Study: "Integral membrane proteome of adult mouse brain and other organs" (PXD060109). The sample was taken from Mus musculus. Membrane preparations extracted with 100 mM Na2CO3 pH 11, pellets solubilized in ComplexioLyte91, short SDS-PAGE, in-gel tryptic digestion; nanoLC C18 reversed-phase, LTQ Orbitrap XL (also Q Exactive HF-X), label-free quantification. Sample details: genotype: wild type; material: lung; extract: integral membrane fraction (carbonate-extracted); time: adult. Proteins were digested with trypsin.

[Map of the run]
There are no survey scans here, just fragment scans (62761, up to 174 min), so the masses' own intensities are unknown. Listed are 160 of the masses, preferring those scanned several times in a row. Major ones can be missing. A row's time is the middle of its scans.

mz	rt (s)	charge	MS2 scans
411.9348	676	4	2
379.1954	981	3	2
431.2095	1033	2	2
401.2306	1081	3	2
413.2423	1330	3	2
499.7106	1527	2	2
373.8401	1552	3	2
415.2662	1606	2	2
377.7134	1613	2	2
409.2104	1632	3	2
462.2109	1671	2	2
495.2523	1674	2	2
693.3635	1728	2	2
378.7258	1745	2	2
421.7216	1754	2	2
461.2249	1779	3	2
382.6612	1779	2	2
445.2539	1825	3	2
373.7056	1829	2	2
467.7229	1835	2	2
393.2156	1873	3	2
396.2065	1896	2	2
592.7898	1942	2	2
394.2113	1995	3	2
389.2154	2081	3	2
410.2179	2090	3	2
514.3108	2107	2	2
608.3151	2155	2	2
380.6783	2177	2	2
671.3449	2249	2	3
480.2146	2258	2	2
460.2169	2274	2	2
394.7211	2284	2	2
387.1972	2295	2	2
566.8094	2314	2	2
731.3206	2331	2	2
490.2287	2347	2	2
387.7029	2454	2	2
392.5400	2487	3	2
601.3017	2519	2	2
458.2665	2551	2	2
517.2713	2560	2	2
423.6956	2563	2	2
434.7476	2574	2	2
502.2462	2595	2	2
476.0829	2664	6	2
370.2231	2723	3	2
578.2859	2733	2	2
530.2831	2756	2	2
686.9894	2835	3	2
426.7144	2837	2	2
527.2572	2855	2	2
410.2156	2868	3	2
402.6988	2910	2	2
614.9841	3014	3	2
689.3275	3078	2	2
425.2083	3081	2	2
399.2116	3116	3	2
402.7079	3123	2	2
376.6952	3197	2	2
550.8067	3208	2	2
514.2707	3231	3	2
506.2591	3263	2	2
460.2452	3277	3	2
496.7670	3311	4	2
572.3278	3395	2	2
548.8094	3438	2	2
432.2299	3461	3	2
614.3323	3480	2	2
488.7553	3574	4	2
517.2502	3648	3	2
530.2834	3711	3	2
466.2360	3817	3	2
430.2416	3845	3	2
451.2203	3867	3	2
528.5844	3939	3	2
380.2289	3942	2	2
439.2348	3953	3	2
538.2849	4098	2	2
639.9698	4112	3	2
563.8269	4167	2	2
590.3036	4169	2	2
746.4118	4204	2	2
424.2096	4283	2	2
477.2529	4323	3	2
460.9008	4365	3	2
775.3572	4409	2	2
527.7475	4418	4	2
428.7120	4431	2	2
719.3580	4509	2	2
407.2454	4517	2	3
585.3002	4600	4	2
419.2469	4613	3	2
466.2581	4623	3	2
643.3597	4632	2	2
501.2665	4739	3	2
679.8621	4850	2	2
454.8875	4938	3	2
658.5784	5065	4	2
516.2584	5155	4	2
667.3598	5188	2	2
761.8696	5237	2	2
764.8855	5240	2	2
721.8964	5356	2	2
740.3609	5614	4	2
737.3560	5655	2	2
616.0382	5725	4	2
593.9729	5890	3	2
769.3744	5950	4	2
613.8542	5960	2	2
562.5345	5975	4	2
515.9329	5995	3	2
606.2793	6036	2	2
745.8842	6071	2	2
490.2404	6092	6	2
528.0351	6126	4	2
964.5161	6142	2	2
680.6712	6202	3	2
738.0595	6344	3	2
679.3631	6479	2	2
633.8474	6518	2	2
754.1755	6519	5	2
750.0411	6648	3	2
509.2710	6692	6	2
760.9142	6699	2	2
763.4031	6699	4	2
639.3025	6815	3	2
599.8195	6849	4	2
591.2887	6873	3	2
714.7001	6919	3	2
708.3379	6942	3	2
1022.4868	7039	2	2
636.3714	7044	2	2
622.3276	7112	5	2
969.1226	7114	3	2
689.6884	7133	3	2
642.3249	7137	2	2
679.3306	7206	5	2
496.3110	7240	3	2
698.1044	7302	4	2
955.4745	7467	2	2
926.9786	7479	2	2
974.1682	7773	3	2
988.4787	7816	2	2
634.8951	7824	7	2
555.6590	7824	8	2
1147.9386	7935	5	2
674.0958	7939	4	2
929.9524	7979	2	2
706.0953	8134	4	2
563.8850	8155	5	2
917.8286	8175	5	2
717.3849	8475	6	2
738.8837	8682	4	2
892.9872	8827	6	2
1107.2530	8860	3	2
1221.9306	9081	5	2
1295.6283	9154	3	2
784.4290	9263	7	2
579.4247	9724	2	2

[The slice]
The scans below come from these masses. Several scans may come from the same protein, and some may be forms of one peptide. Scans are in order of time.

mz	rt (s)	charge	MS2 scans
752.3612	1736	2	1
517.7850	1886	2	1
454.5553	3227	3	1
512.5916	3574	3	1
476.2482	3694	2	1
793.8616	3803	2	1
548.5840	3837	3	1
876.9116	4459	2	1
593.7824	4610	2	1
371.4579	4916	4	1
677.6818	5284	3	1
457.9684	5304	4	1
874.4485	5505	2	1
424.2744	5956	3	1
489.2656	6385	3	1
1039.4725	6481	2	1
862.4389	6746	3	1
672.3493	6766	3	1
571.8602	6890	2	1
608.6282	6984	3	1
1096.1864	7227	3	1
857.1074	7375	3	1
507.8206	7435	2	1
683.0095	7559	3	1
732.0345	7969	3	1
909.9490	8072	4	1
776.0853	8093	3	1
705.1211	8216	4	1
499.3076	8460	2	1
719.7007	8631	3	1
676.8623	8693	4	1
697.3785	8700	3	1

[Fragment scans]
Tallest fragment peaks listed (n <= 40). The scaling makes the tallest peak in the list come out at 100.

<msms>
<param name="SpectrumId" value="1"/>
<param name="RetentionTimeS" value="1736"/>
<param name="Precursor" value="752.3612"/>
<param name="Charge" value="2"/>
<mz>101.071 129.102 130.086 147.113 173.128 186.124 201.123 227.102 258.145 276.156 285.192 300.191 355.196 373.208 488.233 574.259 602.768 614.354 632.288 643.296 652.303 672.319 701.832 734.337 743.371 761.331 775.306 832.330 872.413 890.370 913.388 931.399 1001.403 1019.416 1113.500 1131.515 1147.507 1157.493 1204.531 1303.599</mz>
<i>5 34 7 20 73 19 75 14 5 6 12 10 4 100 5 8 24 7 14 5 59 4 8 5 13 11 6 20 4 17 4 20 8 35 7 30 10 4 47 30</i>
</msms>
Possible peptides:
1) TVVGKEEEGSDPEK (prob. 99%)
From: Phospholipid-transporting ATPase ABCA3 (Abca3, Q8R420)
Ions assigned:
373.208: y3
201.123: b2
173.128: a2
652.303: y12++
1204.531: y11
1019.416: y9
129.102: y1-H2O
1303.599: y12
1131.515: b11
602.768: y11++
147.113: y1
186.124: internal GK
890.370: y8
227.102: internal PE
632.288: y6
285.192: internal VGK
761.331: y7
1147.507: y10
300.191: b3
574.259: y10++
1001.403: y9-H2O
701.832: y13++
130.086: y1-NH3
614.354: b6
1113.500: b11-H2O
276.156: y2
258.145: y2-H2O
488.233: y4
643.296: y12-H2O++
355.196: y3-H2O

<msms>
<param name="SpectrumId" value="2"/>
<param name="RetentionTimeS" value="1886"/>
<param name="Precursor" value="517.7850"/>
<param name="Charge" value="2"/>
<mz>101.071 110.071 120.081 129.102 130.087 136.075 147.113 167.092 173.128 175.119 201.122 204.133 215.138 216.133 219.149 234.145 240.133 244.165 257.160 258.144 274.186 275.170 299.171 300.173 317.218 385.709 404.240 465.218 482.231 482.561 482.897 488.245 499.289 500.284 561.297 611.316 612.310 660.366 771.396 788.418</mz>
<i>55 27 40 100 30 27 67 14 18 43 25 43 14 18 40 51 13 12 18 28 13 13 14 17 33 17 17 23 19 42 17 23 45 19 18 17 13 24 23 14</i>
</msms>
Possible peptides:
1) VFQVGNKDK (prob. 99%)
From: Phospholipid-transporting ATPase ABCA3 (Abca3, Q8R420)
Ions assigned:
129.102: y1-H2O
147.113: y1
101.071: immonium Q
219.149: a2
120.081: immonium F
130.087: y1-NH3
660.366: y6
771.396: y7-NH3
561.297: y5
385.709: y7-H2O++
788.418: y7

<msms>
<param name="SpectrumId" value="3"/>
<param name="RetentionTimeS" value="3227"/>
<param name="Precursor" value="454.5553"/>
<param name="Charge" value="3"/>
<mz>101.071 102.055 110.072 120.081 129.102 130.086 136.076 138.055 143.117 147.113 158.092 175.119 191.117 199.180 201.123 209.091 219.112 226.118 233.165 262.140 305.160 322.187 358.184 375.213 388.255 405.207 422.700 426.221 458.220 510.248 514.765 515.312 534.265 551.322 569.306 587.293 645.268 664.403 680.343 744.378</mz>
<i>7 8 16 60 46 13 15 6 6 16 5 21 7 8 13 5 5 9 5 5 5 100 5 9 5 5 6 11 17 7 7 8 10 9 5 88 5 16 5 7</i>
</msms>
Possible peptides:
1) EGFLAM[Oxidation]QHAVDK (prob. 99%)
From: Phospholipid-transporting ATPase ABCA3 (Abca3, Q8R420)
Ions assigned:
120.081: immonium F
129.102: y1-H2O
458.220: y8++
147.113: y1
110.072: immonium H
130.086: y1-NH3
426.221: y8-CH4SO++
102.055: a1
101.071: immonium Q
514.765: y9++
422.700: y7++
569.306: y5
262.140: y2
680.343: y6-NH3

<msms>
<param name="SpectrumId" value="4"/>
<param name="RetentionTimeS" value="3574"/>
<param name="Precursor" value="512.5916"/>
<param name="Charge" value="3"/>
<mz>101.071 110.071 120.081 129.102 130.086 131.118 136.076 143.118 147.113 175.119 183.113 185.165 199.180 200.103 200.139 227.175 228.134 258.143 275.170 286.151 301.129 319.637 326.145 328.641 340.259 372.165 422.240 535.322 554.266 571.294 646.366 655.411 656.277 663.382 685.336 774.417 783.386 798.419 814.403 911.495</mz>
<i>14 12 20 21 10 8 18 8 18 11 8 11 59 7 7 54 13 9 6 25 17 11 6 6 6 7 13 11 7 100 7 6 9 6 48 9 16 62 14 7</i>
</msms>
Possible peptides:
1) YHANTSAQQLFQK (prob. 99%)
From: Phospholipid-transporting ATPase ABCA3 (Abca3, Q8R420)
Ions assigned:
129.102: y1-H2O
120.081: immonium F
136.076: immonium Y
147.113: y1
301.129: b2
101.071: immonium Q
422.240: y3
110.071: immonium H
535.322: y4
130.086: y1-NH3
258.143: y2-NH3
774.417: y6-NH3
656.277: b6-H2O
372.165: b3
663.382: y5
328.641: b6-H2O++
275.170: y2

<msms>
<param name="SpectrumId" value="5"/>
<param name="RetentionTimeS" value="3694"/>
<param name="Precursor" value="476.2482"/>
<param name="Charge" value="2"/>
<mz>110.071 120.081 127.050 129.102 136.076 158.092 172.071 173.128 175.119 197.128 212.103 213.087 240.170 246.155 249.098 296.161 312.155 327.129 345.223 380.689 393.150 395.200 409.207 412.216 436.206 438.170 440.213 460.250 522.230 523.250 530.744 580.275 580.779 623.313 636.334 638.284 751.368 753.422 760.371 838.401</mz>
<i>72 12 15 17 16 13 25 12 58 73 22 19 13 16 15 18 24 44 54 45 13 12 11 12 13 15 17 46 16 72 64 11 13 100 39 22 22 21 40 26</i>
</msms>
Possible peptides:
1) LSLNEYGR (prob. 98%)
From: Phospholipid-transporting ATPase ABCA3 (Abca3, Q8R420)
Ions assigned:
175.119: y1
838.401: y7
751.368: y6
638.284: y5
136.076: immonium Y
158.092: y1-NH3
173.128: a2
395.200: y3

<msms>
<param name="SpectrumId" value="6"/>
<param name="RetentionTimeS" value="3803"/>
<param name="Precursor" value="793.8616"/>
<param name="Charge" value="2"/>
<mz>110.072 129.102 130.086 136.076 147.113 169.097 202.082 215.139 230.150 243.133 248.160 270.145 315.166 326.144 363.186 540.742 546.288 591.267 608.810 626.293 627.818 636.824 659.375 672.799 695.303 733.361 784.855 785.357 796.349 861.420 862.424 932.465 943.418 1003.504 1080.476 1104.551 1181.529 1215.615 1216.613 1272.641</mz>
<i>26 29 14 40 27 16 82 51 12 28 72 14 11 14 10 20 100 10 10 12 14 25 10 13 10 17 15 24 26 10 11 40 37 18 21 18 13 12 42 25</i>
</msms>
Possible peptides:
1) EIYTHFTC[Carbamidomethyl]ATDTK (prob. 99%)
From: Guanine nucleotide-binding protein G(i) subunit alpha-2 (Gnai2, P08752) (or a close relative)
Ions assigned:
248.160: y2
215.139: a2
136.076: immonium Y
943.418: y8
129.102: y1-H2O
243.133: b2
147.113: y1
110.072: immonium H
796.349: y7
785.357: precursor-H2O++ isotope
1080.476: y9
540.742: y9++
784.855: precursor-H2O++
130.086: y1-NH3
672.799: y11++
1181.529: y10
230.150: y2-H2O
626.293: b5-H2O
591.267: y10++
363.186: y3
695.303: y6
Likely interfering peptide: SNLPATAGSEIPGGSTK [z=2] - b2 202.082, b3 315.166, y6 546.288, y7 659.375, y10 932.465, y11 1003.504, y12 1104.551, y14 1272.641

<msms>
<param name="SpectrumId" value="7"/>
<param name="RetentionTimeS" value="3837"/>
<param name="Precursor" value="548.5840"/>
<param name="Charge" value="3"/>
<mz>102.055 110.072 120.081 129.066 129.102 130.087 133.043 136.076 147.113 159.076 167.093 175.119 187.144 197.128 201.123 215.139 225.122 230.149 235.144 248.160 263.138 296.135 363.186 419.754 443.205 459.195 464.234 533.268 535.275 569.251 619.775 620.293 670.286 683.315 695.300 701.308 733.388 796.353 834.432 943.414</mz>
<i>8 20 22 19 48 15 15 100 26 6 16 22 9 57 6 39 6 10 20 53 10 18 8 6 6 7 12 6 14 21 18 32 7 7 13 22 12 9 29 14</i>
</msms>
Against scan 6, the neutral mass is about 57.02 Da heavier. Recurring here: scan 6's y1, y2, y3, y6, y7 and y8. Shifted by that mass, divided by the ion's charge: that scan's y9++ to 569.251, y10++ to 619.775, y11++ to 701.308.
Possible peptides:
1) EIYTH[Carbamidomethyl]FTC[Carbamidomethyl]ATDTK (prob. 90%)
From: Guanine nucleotide-binding protein G(i) subunit alpha-2 (Gnai2, P08752) (or a close relative)
Ions assigned:
136.076: immonium Y
248.160: y2
129.102: y1-H2O
215.139: a2
147.113: y1
120.081: immonium F
701.308: y11++
569.251: y9++
110.072: immonium H
619.775: y10++
296.135: internal TH[Carbamidomethyl]
130.087: y1-NH3
133.043: immonium C(cam)
535.275: y5
943.414: y8
695.300: y6
464.234: y4
230.149: y2-H2O
796.353: y7
102.055: a1
363.186: y3
683.315: b5-H2O
459.195: internal YTH[Carbamidomethyl]
225.122: b2-H2O
443.205: internal TH[Carbamidomethyl]F

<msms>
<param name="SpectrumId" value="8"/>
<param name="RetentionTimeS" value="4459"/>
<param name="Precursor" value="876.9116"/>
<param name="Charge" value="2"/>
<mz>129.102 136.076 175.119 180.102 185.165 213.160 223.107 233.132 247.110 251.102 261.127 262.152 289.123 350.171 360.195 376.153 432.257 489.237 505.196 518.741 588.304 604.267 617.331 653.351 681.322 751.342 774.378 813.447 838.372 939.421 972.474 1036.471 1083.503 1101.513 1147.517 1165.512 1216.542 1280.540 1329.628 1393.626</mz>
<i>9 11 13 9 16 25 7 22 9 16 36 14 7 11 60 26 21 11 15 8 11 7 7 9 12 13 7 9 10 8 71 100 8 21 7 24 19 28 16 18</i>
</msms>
Possible peptides:
1) VLM[Oxidation]LDEPTSGM[Oxidation]DAVSR (prob. 99%)
From: Phospholipid-transporting ATPase ABCA3 (Abca3, Q8R420)
Ions assigned:
1036.471: y10
972.474: y10-CH4SO
360.195: b3
261.127: internal LM[Oxidation]
1280.540: y12
376.153: internal M[Oxidation]LD
213.160: b2
1165.512: y11
233.132: internal LM[Oxidation]-CO
432.257: y4
1101.513: y11-CH4SO
1216.542: y12-CH4SO
1393.626: y13
185.165: a2
1329.628: y13-CH4SO
505.196: internal M[Oxidation]LDE
262.152: y2
175.119: y1
751.342: y7
588.304: b5
489.237: internal LM[Oxidation]LD
838.372: y8
653.351: b6-CH4SO
518.741: y10++
939.421: y9
1147.517: y11-H2O
774.378: y8-CH4SO

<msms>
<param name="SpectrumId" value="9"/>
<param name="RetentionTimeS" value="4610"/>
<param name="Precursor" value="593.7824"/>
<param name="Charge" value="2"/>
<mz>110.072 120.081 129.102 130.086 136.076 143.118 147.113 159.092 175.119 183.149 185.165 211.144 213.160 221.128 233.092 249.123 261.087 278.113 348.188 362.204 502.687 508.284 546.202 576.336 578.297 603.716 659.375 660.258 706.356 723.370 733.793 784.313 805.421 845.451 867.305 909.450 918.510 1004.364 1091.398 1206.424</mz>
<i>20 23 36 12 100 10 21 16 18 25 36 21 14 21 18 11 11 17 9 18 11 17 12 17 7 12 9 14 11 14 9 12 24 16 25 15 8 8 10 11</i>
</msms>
Possible peptides:
1) YNWM[Oxidation]TLSQK (prob. 99%)
From: Phospholipid-transporting ATPase ABCA3 (Abca3, Q8R420)
Ions assigned:
136.076: immonium Y
129.102: y1-H2O
147.113: y1
362.204: y3
576.336: y5
278.113: b2
159.092: immonium W
845.451: y7-CH4SO
909.450: y7
723.370: y6
130.086: y1-NH3
261.087: b2-NH3
659.375: y6-CH4SO

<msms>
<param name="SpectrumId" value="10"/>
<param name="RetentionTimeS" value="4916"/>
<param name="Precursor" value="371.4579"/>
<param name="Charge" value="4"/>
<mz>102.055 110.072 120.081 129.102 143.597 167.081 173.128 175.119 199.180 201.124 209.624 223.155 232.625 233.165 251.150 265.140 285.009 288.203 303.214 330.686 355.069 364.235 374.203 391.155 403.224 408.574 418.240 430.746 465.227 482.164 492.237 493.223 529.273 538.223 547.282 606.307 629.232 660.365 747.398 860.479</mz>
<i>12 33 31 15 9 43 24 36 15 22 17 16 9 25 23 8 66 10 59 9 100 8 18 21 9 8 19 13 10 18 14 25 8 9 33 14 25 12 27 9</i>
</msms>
Possible peptides:
1) QMLHILSLEDKR (prob. 99%)
From: Phospholipid-transporting ATPase ABCA3 (Abca3, Q8R420)
Ions assigned:
303.214: y2
175.119: y1
547.282: y4
110.072: immonium H
747.398: y6
493.223: b4-NH3
173.128: internal LS-CO
251.150: internal LH
201.124: internal LS
418.240: y3
374.203: y6++
209.624: y3++
223.155: internal LH-CO
492.237: b4-H2O
606.307: b5-NH3
430.746: y7++
660.365: y5
102.055: immonium E
143.597: y2-NH3++
330.686: y5++
403.224: b7-H2O++
860.479: y7
529.273: y4-H2O
265.140: y4-H2O++
364.235: internal LHI
408.574: y10+++

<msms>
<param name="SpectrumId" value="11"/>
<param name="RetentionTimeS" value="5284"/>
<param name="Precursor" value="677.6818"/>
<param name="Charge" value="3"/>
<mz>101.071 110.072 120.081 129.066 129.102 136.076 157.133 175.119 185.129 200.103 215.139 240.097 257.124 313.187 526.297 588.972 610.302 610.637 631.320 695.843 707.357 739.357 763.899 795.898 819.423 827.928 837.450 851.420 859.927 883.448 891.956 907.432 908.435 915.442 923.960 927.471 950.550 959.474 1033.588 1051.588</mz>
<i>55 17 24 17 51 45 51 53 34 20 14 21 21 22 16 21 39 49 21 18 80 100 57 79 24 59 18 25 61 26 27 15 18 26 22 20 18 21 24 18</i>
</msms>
Possible peptides:
1) LAQQLSENLRDM[Oxidation]LQAER (prob. 99%)
From: Phospholipid-transporting ATPase ABCA3 (Abca3, Q8R420)
Ions assigned:
739.357: y12++
707.357: y12-CH4SO++
795.898: y13++
859.927: y14++
827.928: y14-CH4SO++
763.899: y13-CH4SO++
101.071: immonium Q
175.119: y1
157.133: a2
185.129: b2
891.956: y15-CH4SO++
915.442: y15-NH3++
851.420: y14-NH3++
923.960: y15++
313.187: b3
631.320: y10++
959.474: y16++
927.471: y16-CH4SO++
695.843: y11++

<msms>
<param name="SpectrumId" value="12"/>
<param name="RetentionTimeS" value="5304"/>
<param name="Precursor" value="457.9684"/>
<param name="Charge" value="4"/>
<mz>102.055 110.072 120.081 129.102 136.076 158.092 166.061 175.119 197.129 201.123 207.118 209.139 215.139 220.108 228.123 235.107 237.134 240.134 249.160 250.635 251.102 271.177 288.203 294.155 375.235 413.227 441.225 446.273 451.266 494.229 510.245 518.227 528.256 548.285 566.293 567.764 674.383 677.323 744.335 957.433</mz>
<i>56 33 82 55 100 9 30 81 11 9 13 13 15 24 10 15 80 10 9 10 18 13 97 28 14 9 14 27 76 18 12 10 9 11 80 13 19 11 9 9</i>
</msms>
Possible peptides:
1) VHGFSSEKDFEDYIR (prob. 99%)
From: Phospholipid-transporting ATPase ABCA3 (Abca3, Q8R420)
Ions assigned:
136.076: immonium Y
288.203: y2
120.081: immonium F
175.119: y1
566.293: y4
237.134: b2
451.266: y3
102.055: immonium E
110.072: immonium H
294.155: b3
494.229: b9++
235.107: internal FS
441.225: b4
271.177: y2-NH3
567.764: b10++
209.139: a2
510.245: b5-H2O
548.285: y4-H2O
677.323: y5-H2O
957.433: y7
413.227: a4
744.335: b7
528.256: b5
158.092: y1-NH3

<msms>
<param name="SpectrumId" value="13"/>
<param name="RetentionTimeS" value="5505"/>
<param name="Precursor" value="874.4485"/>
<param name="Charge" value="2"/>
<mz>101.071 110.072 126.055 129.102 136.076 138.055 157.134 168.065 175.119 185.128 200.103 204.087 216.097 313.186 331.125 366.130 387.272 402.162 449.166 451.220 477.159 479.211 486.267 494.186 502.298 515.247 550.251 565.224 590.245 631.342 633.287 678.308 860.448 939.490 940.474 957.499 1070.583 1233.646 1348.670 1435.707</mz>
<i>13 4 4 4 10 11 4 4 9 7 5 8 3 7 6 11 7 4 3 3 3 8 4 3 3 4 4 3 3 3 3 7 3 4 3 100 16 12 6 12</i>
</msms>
Possible peptides:
1) IAQSDYIPTQQ[Deamidated]DVLR (prob. 95%)
From: Guanine nucleotide-binding protein G(i) subunit alpha-2 (Gnai2, P08752)
Ions assigned:
957.499: y8
1070.583: y9
101.071: immonium Q
1233.646: y10
1435.707: y12
366.130: internal SDY
136.076: immonium Y
175.119: y1
479.211: internal SDYI
387.272: y3
185.128: b2
678.308: b6
313.186: b3
331.125: internal QSD
1348.670: y11
200.103: internal AQ
157.134: a2
402.162: internal AQSD
939.490: y8-H2O
515.247: b5
216.097: internal QS
940.474: y8-NH3
860.448: y7
502.298: y4
494.186: internal QSDY
631.342: y5

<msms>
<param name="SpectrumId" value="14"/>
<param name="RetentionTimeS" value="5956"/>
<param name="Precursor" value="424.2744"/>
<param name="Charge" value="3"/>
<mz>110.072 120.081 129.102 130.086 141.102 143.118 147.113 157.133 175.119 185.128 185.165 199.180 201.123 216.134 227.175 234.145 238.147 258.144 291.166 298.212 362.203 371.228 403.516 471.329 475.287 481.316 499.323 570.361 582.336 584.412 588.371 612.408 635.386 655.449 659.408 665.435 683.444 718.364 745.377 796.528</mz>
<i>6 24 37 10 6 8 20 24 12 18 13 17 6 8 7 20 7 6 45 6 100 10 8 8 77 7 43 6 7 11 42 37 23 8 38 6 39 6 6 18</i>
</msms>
Possible peptides:
1) KLSIGIALIAGSK (prob. 99%)
From: Phospholipid-transporting ATPase ABCA3 (Abca3, Q8R420) (or a close relative)
Ions assigned:
362.203: y4
475.287: y5
291.166: y3
499.323: b5
588.371: y6
683.444: b7
659.408: y7
129.102: y1-H2O
612.408: b6
157.133: internal IA-CO
147.113: y1
234.145: y2
796.528: b8
185.128: internal IA
199.180: internal LI-CO
584.412: a6
130.086: y1-NH3
371.228: internal LSIG
655.449: a7
471.329: a5
216.134: y2-H2O
227.175: internal LI
481.316: b5-H2O
238.147: y5++
570.361: y6-H2O
298.212: internal IAL
201.123: internal LS
258.144: internal SIG
665.435: b7-H2O

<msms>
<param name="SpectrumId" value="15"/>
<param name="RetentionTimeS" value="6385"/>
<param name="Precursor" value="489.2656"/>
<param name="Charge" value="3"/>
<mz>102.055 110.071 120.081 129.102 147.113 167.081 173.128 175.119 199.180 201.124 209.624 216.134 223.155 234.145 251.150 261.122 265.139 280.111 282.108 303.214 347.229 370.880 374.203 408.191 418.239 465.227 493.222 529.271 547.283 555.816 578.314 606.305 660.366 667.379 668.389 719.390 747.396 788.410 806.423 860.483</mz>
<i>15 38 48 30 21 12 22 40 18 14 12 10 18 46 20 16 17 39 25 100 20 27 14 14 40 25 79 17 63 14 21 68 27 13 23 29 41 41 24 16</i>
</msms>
Relative to scan 10, the neutral mass is about 17.03 Da lighter. Recurring here: scan 10's y2, y3, y3++, y4, y5, y6, y6++ and y7.
Possible peptides:
1) [Gln->pyro-Glu]-QMLHILSLEDKR (prob. 99%)
From: Phospholipid-transporting ATPase ABCA3 (Abca3, Q8R420)
Ions assigned:
303.214: y2
493.222: b4
606.305: b5
547.283: y4
747.396: y6
788.410: b7-H2O
175.119: y1
418.239: y3
110.071: immonium H
719.390: b6
660.366: y5
370.880: y9+++
465.227: a4
806.423: b7
173.128: internal LS-CO
578.314: a5
251.150: internal LH
223.155: internal LH-CO
529.271: y4-H2O
265.139: y4-H2O++
860.483: y7
102.055: immonium E
555.816: y9++
201.124: internal LS
374.203: y6++
209.624: y3++

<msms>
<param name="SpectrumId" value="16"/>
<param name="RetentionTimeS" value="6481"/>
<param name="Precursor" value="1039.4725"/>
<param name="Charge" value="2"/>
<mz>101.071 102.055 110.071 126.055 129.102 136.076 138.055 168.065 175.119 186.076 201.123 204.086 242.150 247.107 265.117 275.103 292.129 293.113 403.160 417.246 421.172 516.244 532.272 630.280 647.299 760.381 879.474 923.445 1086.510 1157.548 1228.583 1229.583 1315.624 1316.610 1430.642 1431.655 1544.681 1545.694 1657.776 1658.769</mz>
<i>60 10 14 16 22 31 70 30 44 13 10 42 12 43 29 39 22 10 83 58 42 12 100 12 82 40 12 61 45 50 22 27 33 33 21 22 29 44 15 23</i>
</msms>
Possible peptides:
1) EYQLNDSAAYYLN[Deamidated]DLER (prob. 99%)
From: Guanine nucleotide-binding protein G(i) subunit alpha-2 (Gnai2, P08752)
Ions assigned:
532.272: y4
403.160: b3-H2O
647.299: y5
923.445: y7
101.071: immonium Q
417.246: y3
1157.548: y9
1086.510: y8
175.119: y1
1545.694: y13 isotope
421.172: b3
760.381: y6
275.103: b2-H2O
1315.624: y11
136.076: immonium Y
1544.681: y13
265.117: a2
1229.583: y10 isotope
1658.769: y14 isotope
292.129: internal YQ
1228.583: y10
1431.655: b12
1430.642: y12
1657.776: y14
516.244: b4-H2O
242.150: internal QL
293.113: b2
102.055: a1

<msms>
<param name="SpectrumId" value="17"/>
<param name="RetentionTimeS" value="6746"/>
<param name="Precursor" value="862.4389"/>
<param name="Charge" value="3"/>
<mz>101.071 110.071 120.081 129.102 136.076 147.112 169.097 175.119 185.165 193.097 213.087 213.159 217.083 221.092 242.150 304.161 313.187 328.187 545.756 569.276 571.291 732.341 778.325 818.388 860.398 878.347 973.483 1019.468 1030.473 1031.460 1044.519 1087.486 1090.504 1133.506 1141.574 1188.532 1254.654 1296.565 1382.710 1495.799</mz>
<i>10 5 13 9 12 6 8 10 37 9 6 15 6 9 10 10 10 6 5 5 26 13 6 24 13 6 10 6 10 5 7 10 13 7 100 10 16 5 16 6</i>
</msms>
Possible peptides:
1) LVDTSM[Oxidation]DIQAIQLPALQYQHER (prob. 99%)
From: Phospholipid-transporting ATPase ABCA3 (Abca3, Q8R420)
Ions assigned:
1141.574: y9
185.165: a2
571.291: y9++
1382.710: y11
1254.654: y10
213.159: b2
860.398: y6
1090.504: b10
732.341: y5
136.076: immonium Y
175.119: y1
313.187: internal IQA
973.483: y7
101.071: immonium Q
304.161: y2
242.150: internal IQ
169.097: internal PA
1044.519: y8
328.187: b3
1495.799: y12
778.325: b7
1019.468: b9
217.083: internal DT
110.071: immonium H
569.276: y4

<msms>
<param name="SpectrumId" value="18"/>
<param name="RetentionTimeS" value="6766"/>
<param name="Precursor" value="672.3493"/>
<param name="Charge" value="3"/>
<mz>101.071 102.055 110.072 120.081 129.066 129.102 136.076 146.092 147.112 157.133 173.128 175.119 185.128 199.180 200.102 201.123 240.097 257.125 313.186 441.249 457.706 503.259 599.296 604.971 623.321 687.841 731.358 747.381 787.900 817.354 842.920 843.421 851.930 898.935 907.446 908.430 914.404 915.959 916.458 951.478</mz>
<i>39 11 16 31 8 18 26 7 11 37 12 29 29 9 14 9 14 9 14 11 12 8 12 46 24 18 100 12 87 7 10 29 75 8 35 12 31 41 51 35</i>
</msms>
Against scan 11, the neutral mass is about 16.00 Da lighter. Recurring here: that scan's b2, b3 and y1. Moved by the same mass, divided by the ion's charge: that scan's y10++ to 623.321, y11++ to 687.841, y12++ to 731.358, y13++ to 787.900, y14++ to 851.930.
Possible peptides:
1) LAQQLSENLRDMLQAER (prob. 99%)
From: Phospholipid-transporting ATPase ABCA3 (Abca3, Q8R420)
Ions assigned:
731.358: y12++
787.900: y13++
851.930: y14++
916.458: y15++ isotope
915.959: y15++
101.071: immonium Q
157.133: a2
907.446: y15-NH3++
951.478: y16++
175.119: y1
185.128: b2
843.421: y14-NH3++
623.321: y10++
687.841: y11++
200.102: internal AQ
313.186: b3
747.381: y6
173.128: internal LS-CO
102.055: immonium E
441.249: b4
842.920: y14-H2O++
201.123: internal LS
257.125: internal QQ
503.259: y4

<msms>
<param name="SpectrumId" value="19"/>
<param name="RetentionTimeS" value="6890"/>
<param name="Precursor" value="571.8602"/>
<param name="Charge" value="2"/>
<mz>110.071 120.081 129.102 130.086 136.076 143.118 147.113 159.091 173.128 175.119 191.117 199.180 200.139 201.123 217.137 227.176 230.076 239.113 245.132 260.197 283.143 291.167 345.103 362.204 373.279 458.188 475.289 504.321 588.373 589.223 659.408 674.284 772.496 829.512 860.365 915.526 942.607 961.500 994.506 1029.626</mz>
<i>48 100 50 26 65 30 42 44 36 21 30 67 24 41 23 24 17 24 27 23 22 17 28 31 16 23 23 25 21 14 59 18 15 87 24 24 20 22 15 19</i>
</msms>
Compared with scan 14, the neutral mass is about 128.10 Da lighter. Recurring here: scan 14's y1, y3, y4, y5, y6 and y7.
Possible peptides:
1) LSIGIALIAGSK (prob. 99%)
From: Phospholipid-transporting ATPase ABCA3 (Abca3, Q8R420) (or a close relative)
Ions assigned:
829.512: y9
659.408: y7
129.102: y1-H2O
147.113: y1
201.123: b2
173.128: a2
362.204: y4
130.086: y1-NH3
475.289: y5
588.373: y6
942.607: y10
1029.626: y11
291.167: y3
772.496: y8
Likely interfering peptide: IITHPNFNGNTLDNDIMLIK [z=4] - b2 227.176, y2 260.197, y3 373.279, y4 504.321, y8 961.500, b9 994.506

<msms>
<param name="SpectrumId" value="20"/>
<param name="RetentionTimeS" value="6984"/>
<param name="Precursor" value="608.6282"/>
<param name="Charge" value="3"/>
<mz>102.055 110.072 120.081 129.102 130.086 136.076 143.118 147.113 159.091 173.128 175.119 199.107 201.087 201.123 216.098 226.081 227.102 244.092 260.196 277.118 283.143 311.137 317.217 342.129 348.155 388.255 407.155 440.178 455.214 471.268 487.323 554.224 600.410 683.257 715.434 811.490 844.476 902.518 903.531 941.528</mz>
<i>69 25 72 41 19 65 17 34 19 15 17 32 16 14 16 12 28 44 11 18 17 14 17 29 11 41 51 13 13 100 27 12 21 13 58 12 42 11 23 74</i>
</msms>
Possible peptides:
1) NEYFEAEPEDLVAGIK (prob. 99%)
From: Phospholipid-transporting ATPase ABCA3 (Abca3, Q8R420)
Ions assigned:
471.268: y9++
941.528: y9
120.081: immonium F
102.055: immonium E
136.076: immonium Y
715.434: y7
407.155: b3
244.092: b2
844.476: y8
129.102: y1-H2O
388.255: y4
147.113: y1
199.107: internal EP-CO
342.129: internal PED
227.102: internal EP
487.323: y5
600.410: y6
130.086: y1-NH3
277.118: internal FE
283.143: internal YF-CO
317.217: y3
216.098: a2
201.087: internal EA
311.137: internal YF
455.214: internal PEDL
440.178: internal EYF
554.224: b4
226.081: b2-H2O
348.155: internal FEA
260.196: y2

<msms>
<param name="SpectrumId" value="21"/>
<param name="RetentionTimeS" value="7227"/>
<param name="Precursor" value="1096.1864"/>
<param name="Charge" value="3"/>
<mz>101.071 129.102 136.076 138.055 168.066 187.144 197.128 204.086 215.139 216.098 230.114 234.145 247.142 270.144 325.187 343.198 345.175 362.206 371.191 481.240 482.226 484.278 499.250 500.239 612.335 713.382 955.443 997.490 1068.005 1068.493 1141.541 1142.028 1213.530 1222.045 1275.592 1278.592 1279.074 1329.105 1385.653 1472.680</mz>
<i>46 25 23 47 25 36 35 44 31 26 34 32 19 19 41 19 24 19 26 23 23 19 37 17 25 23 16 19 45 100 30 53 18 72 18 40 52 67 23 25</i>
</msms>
Possible peptides:
1) ITQSSLTIC[Carbamidomethyl]FPEYTGAN[Deamidated]KYDEAASYIQSK (prob. 50%)
2) ITQSSLTIC[Carbamidomethyl]FPEYTGANKYDEAASYIQ[Deamidated]SK (prob. 10%)
Localization is not certain.
From: Guanine nucleotide-binding protein G(i) subunit alpha-2 (Gnai2, P08752), if the peptide is right
Ions assigned, assuming the first:
1068.493: y19++
1222.045: y21++
1329.105: y23++
1142.028: y20++
101.071: immonium Q
325.187: b3-H2O
1278.592: y22++
499.250: b5-H2O
187.144: a2
197.128: b2-H2O
230.114: internal TQ
234.145: y2
215.139: b2
216.098: internal QS
612.335: b6-H2O
1472.680: y26++
129.102: y1-H2O
345.175: y3-NH3
136.076: immonium Y
1385.653: y24++
713.382: b7-H2O
343.198: b3
362.206: y3
1213.530: y21-NH3++
500.239: b5-NH3
955.443: y17++

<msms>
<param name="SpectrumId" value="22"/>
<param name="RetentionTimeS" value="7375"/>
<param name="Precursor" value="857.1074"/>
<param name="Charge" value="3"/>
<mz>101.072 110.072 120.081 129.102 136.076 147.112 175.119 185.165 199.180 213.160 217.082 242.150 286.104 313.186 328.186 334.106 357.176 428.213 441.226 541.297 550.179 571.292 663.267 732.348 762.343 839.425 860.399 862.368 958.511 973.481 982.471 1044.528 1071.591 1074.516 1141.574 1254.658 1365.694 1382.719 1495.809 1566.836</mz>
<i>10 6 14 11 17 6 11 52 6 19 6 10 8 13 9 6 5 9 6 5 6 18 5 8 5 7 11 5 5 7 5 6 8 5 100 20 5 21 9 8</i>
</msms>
Against scan 17, the neutral mass is about 15.99 Da lighter. Recurring here: that scan's y6, y7, y8, y9, y9++, y10, y11 and y12. Shifted by that mass: scan 17's b7 to 762.343, b10 to 1074.516.
Possible peptides:
1) LVDTSMDIQAIQLPALQYQHER (prob. 99%)
From: Phospholipid-transporting ATPase ABCA3 (Abca3, Q8R420)
Ions assigned:
1141.574: y9
185.165: a2
1382.719: y11
1254.658: y10
213.160: b2
571.292: y9++
136.076: immonium Y
313.186: internal IQA
175.119: y1
860.399: y6
242.150: internal IQ
101.072: immonium Q
428.213: internal DIQA
1495.809: y12
328.186: b3
732.348: y5
1566.836: y13
839.425: y14-NH3++
973.481: y7
1044.528: y8
110.072: immonium H
217.082: internal DT
334.106: internal SMD
441.226: y3
762.343: b7
1074.516: b10
1365.694: y11-NH3
357.176: internal DIQ

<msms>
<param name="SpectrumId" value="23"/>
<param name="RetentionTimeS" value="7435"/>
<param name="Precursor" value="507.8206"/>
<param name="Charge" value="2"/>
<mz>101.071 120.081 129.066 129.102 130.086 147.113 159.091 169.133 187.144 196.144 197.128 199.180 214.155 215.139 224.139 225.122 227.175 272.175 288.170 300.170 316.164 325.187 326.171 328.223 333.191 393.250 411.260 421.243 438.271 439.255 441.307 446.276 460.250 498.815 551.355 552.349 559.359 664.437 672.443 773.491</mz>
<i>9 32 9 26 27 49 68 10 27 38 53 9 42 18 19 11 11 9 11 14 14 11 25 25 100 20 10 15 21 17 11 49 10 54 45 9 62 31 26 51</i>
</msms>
Possible peptides:
1) QLTLLLWK (prob. 99%)
From: Phospholipid-transporting ATPase ABCA3 (Abca3, Q8R420)
Ions assigned:
333.191: y2
159.091: immonium W
559.359: y4
498.815: precursor-H2O++
197.128: internal LT-H2O
773.491: y6
446.276: y3
147.113: y1
551.355: b5-H2O
214.155: a2
664.437: b6-H2O
130.086: y1-NH3
187.144: internal LT-CO
129.102: y1-H2O
672.443: y5
326.171: b3-NH3
328.223: internal LTL
438.271: b4-H2O
224.139: b2-H2O
215.139: internal LT
439.255: b4-NH3
300.170: internal LW
316.164: y2-NH3
227.175: internal LL
225.122: b2-NH3
325.187: b3-H2O
441.307: internal LTLL
272.175: internal LW-CO
101.071: a1
199.180: internal LL-CO

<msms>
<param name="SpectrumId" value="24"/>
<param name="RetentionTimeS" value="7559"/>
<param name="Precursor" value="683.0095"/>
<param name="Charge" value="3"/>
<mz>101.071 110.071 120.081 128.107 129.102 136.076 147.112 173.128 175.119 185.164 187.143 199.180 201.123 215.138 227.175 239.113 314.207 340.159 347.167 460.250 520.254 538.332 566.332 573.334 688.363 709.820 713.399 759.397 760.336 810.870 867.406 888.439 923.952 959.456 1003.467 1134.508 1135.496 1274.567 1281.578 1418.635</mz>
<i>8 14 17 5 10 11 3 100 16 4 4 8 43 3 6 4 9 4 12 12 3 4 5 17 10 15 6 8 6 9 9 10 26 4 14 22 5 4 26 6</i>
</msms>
Possible peptides:
1) TVLLTTHFMDEADLLGDR (prob. 99%)
From: Phospholipid-transporting ATPase ABCA3 (Abca3, Q8R420) (or a close relative)
Ions assigned:
173.128: a2
201.123: b2
923.952: y16++
1281.578: y11
1134.508: y10
573.334: y5
120.081: immonium F
175.119: y1
709.820: y12++
1003.467: y9
110.071: immonium H
460.250: y4
347.167: y3
688.363: y6
888.439: y8
810.870: y14++
867.406: y15++
314.207: b3
199.180: internal LL-CO
759.397: y7
1418.635: y12
227.175: internal LL
239.113: internal TH
340.159: internal TTH
187.143: internal LT-CO
215.138: internal LT

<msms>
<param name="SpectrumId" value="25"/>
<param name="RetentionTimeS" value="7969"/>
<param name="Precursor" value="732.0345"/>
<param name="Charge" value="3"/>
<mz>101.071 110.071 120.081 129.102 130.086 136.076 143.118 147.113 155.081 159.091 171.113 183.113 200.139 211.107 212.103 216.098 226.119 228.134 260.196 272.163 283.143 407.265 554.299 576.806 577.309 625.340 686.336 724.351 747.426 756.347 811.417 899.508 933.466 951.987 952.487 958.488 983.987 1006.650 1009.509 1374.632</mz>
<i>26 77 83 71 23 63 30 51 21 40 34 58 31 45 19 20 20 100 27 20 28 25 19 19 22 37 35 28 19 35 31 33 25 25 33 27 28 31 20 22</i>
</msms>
Possible peptides:
1) LNTGLALHC[Carbamidomethyl]QQFWAM[Oxidation]FLK (prob. 99%)
From: Phospholipid-transporting ATPase ABCA3 (Abca3, Q8R420)
Ions assigned:
228.134: b2
120.081: immonium F
110.071: immonium H
129.102: y1-H2O
147.113: y1
211.107: b2-NH3
159.091: immonium W
625.340: y5
756.347: y11++
171.113: internal GL
952.487: y16-CH4SO++ isotope
811.417: y6
200.139: a2
143.118: internal GL-CO
983.987: y16++
724.351: y11-CH4SO++
260.196: y2
958.488: y7
101.071: immonium Q
951.987: y16-CH4SO++
407.265: y3
933.466: y15++
130.086: y1-NH3
1374.632: y10
216.098: internal NT
272.163: internal TGL
554.299: y4

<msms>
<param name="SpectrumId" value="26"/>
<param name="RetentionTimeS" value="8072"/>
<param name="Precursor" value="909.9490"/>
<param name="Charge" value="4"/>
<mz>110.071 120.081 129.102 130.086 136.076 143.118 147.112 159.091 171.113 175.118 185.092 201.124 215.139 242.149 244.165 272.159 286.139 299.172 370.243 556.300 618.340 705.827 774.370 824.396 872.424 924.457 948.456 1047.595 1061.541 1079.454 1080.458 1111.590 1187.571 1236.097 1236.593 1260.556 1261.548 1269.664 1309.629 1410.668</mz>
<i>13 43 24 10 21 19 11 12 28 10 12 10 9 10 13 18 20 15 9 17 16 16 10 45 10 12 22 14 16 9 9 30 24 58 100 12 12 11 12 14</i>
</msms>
Possible peptides:
1) TTTMSLLTGLFPPTSGHAYIHGYEISQDMAQIR (prob. 90%)
From: Phospholipid-transporting ATPase ABCA3 (Abca3, Q8R420)
Ions assigned:
1236.593: y22++ isotope
1236.097: y22++
824.396: y22+++
120.081: immonium F
171.113: internal GL
1187.571: y21++
948.456: y8
136.076: immonium Y
286.139: b3-H2O
143.118: internal GL-CO
272.159: internal LTG
618.340: y5
1061.541: y9
1410.668: y12
110.071: immonium H
1309.629: y23++
185.092: b2-H2O
774.370: y13++
242.149: internal QI
175.118: y1
201.124: internal SL
215.139: internal LT

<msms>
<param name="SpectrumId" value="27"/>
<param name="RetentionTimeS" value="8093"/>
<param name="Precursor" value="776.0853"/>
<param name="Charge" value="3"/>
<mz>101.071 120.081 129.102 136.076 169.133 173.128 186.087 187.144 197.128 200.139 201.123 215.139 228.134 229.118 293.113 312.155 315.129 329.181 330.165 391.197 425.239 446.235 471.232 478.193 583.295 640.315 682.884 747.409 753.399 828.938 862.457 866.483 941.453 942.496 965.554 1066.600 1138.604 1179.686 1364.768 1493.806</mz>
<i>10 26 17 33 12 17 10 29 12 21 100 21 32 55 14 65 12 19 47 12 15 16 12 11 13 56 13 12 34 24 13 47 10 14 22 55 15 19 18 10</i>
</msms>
Possible peptides:
1) DLTLNLYEGQITVLLGHNGAGK (prob. 99%)
From: Phospholipid-transporting ATPase ABCA3 (Abca3, Q8R420)
Ions assigned:
201.123: a2
312.155: b3-H2O
640.315: y7
229.118: b2
1066.600: y11
866.483: y9
330.165: b3
753.399: y8
136.076: immonium Y
228.134: internal LN
187.144: internal LT-CO
828.938: y16++
965.554: y10
200.139: internal LN-CO
215.139: internal LT
1179.686: y12
329.181: internal TLN
1364.768: y14
129.102: y1-H2O
446.235: y5
425.239: b4-H2O
942.496: y18++
293.113: internal YE
682.884: y14++
583.295: y6
747.409: y15++
315.129: internal EGQ
391.197: internal NLY
197.128: internal LT-H2O
478.193: internal YEGQ
1493.806: y15
101.071: immonium Q
186.087: internal GQ

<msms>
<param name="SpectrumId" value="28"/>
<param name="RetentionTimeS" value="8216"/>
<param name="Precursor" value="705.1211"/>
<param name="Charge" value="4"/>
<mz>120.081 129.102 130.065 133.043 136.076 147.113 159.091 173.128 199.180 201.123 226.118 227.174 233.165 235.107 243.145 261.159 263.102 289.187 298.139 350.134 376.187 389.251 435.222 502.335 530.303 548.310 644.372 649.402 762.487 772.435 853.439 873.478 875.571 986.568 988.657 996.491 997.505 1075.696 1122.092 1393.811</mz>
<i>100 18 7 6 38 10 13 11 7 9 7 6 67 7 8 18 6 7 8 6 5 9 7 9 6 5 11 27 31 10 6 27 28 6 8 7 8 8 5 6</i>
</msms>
Possible peptides:
1) LFDSIC[Carbamidomethyl]NNKWFTDTSIILFLNKK (prob. 90%)
From: Guanine nucleotide-binding protein G(i) subunit alpha-2 (Gnai2, P08752) (or a close relative)
Ions assigned:
120.081: immonium F
233.165: a2
762.487: y6
875.571: y7
649.402: y5
261.159: b2
129.102: y1-H2O
159.091: immonium W
173.128: internal SI-CO
147.113: y1
389.251: y3
201.123: internal SI
502.335: y4
988.657: y8
243.145: internal NK
1075.696: y9
199.180: internal II-CO
235.107: internal FD-CO
227.174: internal II
263.102: internal FD
133.043: immonium C(cam)
350.134: internal FDS
376.187: b3
Likely interfering peptide: VSYALLFGDYLTQNIQAAK [z=3] - y3 289.187, y6 644.372, y7 772.435, y8 873.478, y9 986.568

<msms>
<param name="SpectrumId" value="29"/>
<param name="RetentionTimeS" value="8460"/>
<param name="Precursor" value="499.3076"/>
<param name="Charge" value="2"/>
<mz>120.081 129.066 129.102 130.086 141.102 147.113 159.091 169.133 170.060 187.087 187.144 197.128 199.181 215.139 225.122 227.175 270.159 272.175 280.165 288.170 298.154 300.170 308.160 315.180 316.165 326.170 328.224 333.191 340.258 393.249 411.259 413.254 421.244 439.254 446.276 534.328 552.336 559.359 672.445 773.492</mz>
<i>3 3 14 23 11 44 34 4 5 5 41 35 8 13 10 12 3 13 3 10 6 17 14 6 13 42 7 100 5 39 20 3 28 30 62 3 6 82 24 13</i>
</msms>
Compared with scan 23, this peptide measures about 17.03 Da lighter. Recurring here: scan 23's y1, y2, y3, y4, y5 and y6.
Possible peptides:
1) [Gln->pyro-Glu]-QLTLLLWK (prob. 99%)
From: Phospholipid-transporting ATPase ABCA3 (Abca3, Q8R420)
Ions assigned:
333.191: y2
559.359: y4
446.276: y3
147.113: y1
326.170: b3
187.144: internal LT-CO
197.128: a2
159.091: immonium W
439.254: b4
421.244: b4-H2O
672.445: y5
130.086: y1-NH3
411.259: a4
300.170: internal LW
308.160: b3-H2O
129.102: y1-H2O
773.492: y6
272.175: internal LW-CO
215.139: internal LT
316.165: y2-NH3
227.175: internal LL
225.122: b2
199.181: internal LL-CO
328.224: internal LTL
315.180: y2-H2O
552.336: b5
340.258: internal LLL
413.254: internal LLW
534.328: b5-H2O

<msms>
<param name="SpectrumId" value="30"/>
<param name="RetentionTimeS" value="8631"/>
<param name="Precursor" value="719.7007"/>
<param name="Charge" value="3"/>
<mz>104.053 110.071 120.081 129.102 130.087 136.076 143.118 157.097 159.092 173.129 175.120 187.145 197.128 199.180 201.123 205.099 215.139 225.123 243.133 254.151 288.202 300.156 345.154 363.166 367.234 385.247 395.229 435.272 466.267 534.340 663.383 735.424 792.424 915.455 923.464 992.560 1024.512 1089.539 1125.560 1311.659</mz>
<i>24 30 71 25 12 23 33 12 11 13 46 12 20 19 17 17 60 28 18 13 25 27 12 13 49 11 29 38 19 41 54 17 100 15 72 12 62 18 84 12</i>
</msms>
Possible peptides:
1) ELGIASFGASVTTMEEVFLR (prob. 99%)
From: Phospholipid-transporting ATPase ABCA3 (Abca3, Q8R420)
Ions assigned:
792.424: y6
1125.560: y9
923.464: y7
120.081: immonium F
1024.512: y8
215.139: a2
663.383: y5
175.120: y1
534.340: y4
435.272: y3
395.229: b4-H2O
225.123: b2-H2O
300.156: b3
288.202: y2
104.053: immonium M
466.267: b5-H2O
243.133: b2
201.123: internal VT
915.455: b10-H2O
173.129: internal VT-CO
363.166: internal ASFG
1311.659: y11

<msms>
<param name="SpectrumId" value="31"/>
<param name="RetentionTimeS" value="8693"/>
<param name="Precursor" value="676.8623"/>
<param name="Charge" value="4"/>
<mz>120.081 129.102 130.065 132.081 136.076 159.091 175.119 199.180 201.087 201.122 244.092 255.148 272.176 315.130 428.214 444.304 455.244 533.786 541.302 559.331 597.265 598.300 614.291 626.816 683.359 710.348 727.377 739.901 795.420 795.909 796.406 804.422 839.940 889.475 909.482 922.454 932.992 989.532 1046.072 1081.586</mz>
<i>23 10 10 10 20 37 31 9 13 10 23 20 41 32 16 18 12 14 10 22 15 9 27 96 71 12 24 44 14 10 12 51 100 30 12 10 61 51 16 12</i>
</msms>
Possible peptides:
1) WLDQAILSVAEILGETYKDDIRR (prob. 99%)
From: Exocyst complex component 3-like protein 4 (Exoc3l4, Q6DIA2)
Ions assigned:
839.940: y14++
626.816: y10++
683.359: y11++
932.992: y16++
989.532: y17++
804.422: y13++
739.901: y12++
272.176: a2
159.091: immonium W
315.130: internal DQA
175.119: y1
889.475: y15++
614.291: b5
727.377: b6
244.092: internal DQ
559.331: y4
136.076: immonium Y
444.304: y3
428.214: internal LDQA
1046.072: y18++
597.265: b5-NH3
533.786: y8++
795.420: y13-H2O++
201.087: internal AE
796.406: y13-NH3++ isotope
710.348: b6-NH3
909.482: b8-H2O
1081.586: y19++
201.122: internal LS
795.909: y13-NH3++

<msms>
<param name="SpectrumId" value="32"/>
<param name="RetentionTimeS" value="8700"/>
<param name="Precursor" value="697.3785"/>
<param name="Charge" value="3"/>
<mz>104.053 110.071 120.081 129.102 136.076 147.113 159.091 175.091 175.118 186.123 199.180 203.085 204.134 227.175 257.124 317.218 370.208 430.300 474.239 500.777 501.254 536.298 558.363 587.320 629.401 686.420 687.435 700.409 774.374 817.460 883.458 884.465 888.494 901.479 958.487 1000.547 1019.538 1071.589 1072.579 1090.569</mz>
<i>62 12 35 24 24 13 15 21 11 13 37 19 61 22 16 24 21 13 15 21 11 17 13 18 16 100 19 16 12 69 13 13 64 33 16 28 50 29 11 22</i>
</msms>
Possible peptides:
1) LLSC[Carbamidomethyl]LLSNVAMAMGAQLIGK (prob. 99%)
From: Phospholipid-transporting ATPase ABCA3 (Abca3, Q8R420)
Ions assigned:
686.420: y7
817.460: y8
888.494: y9
104.053: immonium M
204.134: y2
1019.538: y10
199.180: a2
901.479: b8
1071.589: b10
1000.547: b9
129.102: y1-H2O
317.218: y3
1090.569: y11
227.175: b2
175.091: internal AM-CO
370.208: internal GAQL
203.085: internal AM
587.320: b5
700.409: b6
257.124: internal GAQ
629.401: y6
474.239: b4
430.300: y4
884.465: b8-NH3
883.458: b8-H2O
186.123: y2-H2O
558.363: y5
147.113: y1

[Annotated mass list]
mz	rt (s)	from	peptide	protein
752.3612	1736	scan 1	TVVGKEEEGSDPEK	Abca3
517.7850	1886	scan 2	VFQVGNKDK	Abca3
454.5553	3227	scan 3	EGFLAM[Oxidation]QHAVDK	Abca3
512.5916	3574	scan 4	YHANTSAQQLFQK	Abca3
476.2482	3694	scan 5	LSLNEYGR	Abca3
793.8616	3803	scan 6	EIYTHFTC[Carbamidomethyl]ATDTK	Gnai2 (or a close relative)
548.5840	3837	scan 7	EIYTH[Carbamidomethyl]FTC[Carbamidomethyl]ATDTK	Gnai2 (or a close relative)
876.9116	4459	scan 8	VLM[Oxidation]LDEPTSGM[Oxidation]DAVSR	Abca3
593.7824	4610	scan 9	YNWM[Oxidation]TLSQK	Abca3
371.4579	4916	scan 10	QMLHILSLEDKR	Abca3
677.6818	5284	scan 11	LAQQLSENLRDM[Oxidation]LQAER	Abca3
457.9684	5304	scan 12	VHGFSSEKDFEDYIR	Abca3
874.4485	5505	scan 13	IAQSDYIPTQQ[Deamidated]DVLR	Gnai2
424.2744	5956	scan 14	KLSIGIALIAGSK	Abca3 (or a close relative)
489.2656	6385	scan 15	[Gln->pyro-Glu]-QMLHILSLEDKR	Abca3
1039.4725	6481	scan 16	EYQLNDSAAYYLN[Deamidated]DLER	Gnai2
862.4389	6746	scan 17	LVDTSM[Oxidation]DIQAIQLPALQYQHER	Abca3
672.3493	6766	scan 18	LAQQLSENLRDMLQAER	Abca3
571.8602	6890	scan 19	LSIGIALIAGSK	Abca3 (or a close relative)
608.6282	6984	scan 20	NEYFEAEPEDLVAGIK	Abca3
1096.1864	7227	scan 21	ITQSSLTIC[Carbamidomethyl]FPEYTGAN[Deamidated]KYDEAASYIQSK (uncertain)	Gnai2, if the peptide is right
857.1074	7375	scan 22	LVDTSMDIQAIQLPALQYQHER	Abca3
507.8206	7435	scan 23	QLTLLLWK	Abca3
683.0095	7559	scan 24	TVLLTTHFMDEADLLGDR	Abca3 (or a close relative)
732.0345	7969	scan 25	LNTGLALHC[Carbamidomethyl]QQFWAM[Oxidation]FLK	Abca3
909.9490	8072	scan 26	TTTMSLLTGLFPPTSGHAYIHGYEISQDMAQIR	Abca3
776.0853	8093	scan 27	DLTLNLYEGQITVLLGHNGAGK	Abca3
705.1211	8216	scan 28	LFDSIC[Carbamidomethyl]NNKWFTDTSIILFLNKK	Gnai2 (or a close relative)
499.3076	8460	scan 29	[Gln->pyro-Glu]-QLTLLLWK	Abca3
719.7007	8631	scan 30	ELGIASFGASVTTMEEVFLR	Abca3
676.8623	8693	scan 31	WLDQAILSVAEILGETYKDDIRR	Exoc3l4
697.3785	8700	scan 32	LLSC[Carbamidomethyl]LLSNVAMAMGAQLIGK	Abca3

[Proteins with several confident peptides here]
- Scans 1, 2, 3, 4, 5, 8, 9, 10, 11, 12, 14, 15, 17, 18, 19, 20, 22, 23, 24, 25, 26, 27, 29, 30 and 32: 21 peptides of Phospholipid-transporting ATPase ABCA3 (Abca3, Q8R420). These scans cover residues 6-13, 107-121, 209-220, 225-237, 396-424, 499-512, 516-531, 538-546, 551-605, 647-658, 672-700, 715-732, 819-838, 842-863, 897-914, 958-965 and 978-994 of its 1704 residues. 3 of the peptides could also come from a close relative.
- Scans 6, 7, 13, 16 and 28: 4 peptides of Guanine nucleotide-binding protein G(i) subunit alpha-2 (Gnai2, P08752). These scans cover residues 146-177, 250-272 and 319-331 of its 355 residues. 2 of the peptides could also come from a close relative. Scan 21 may belong here too.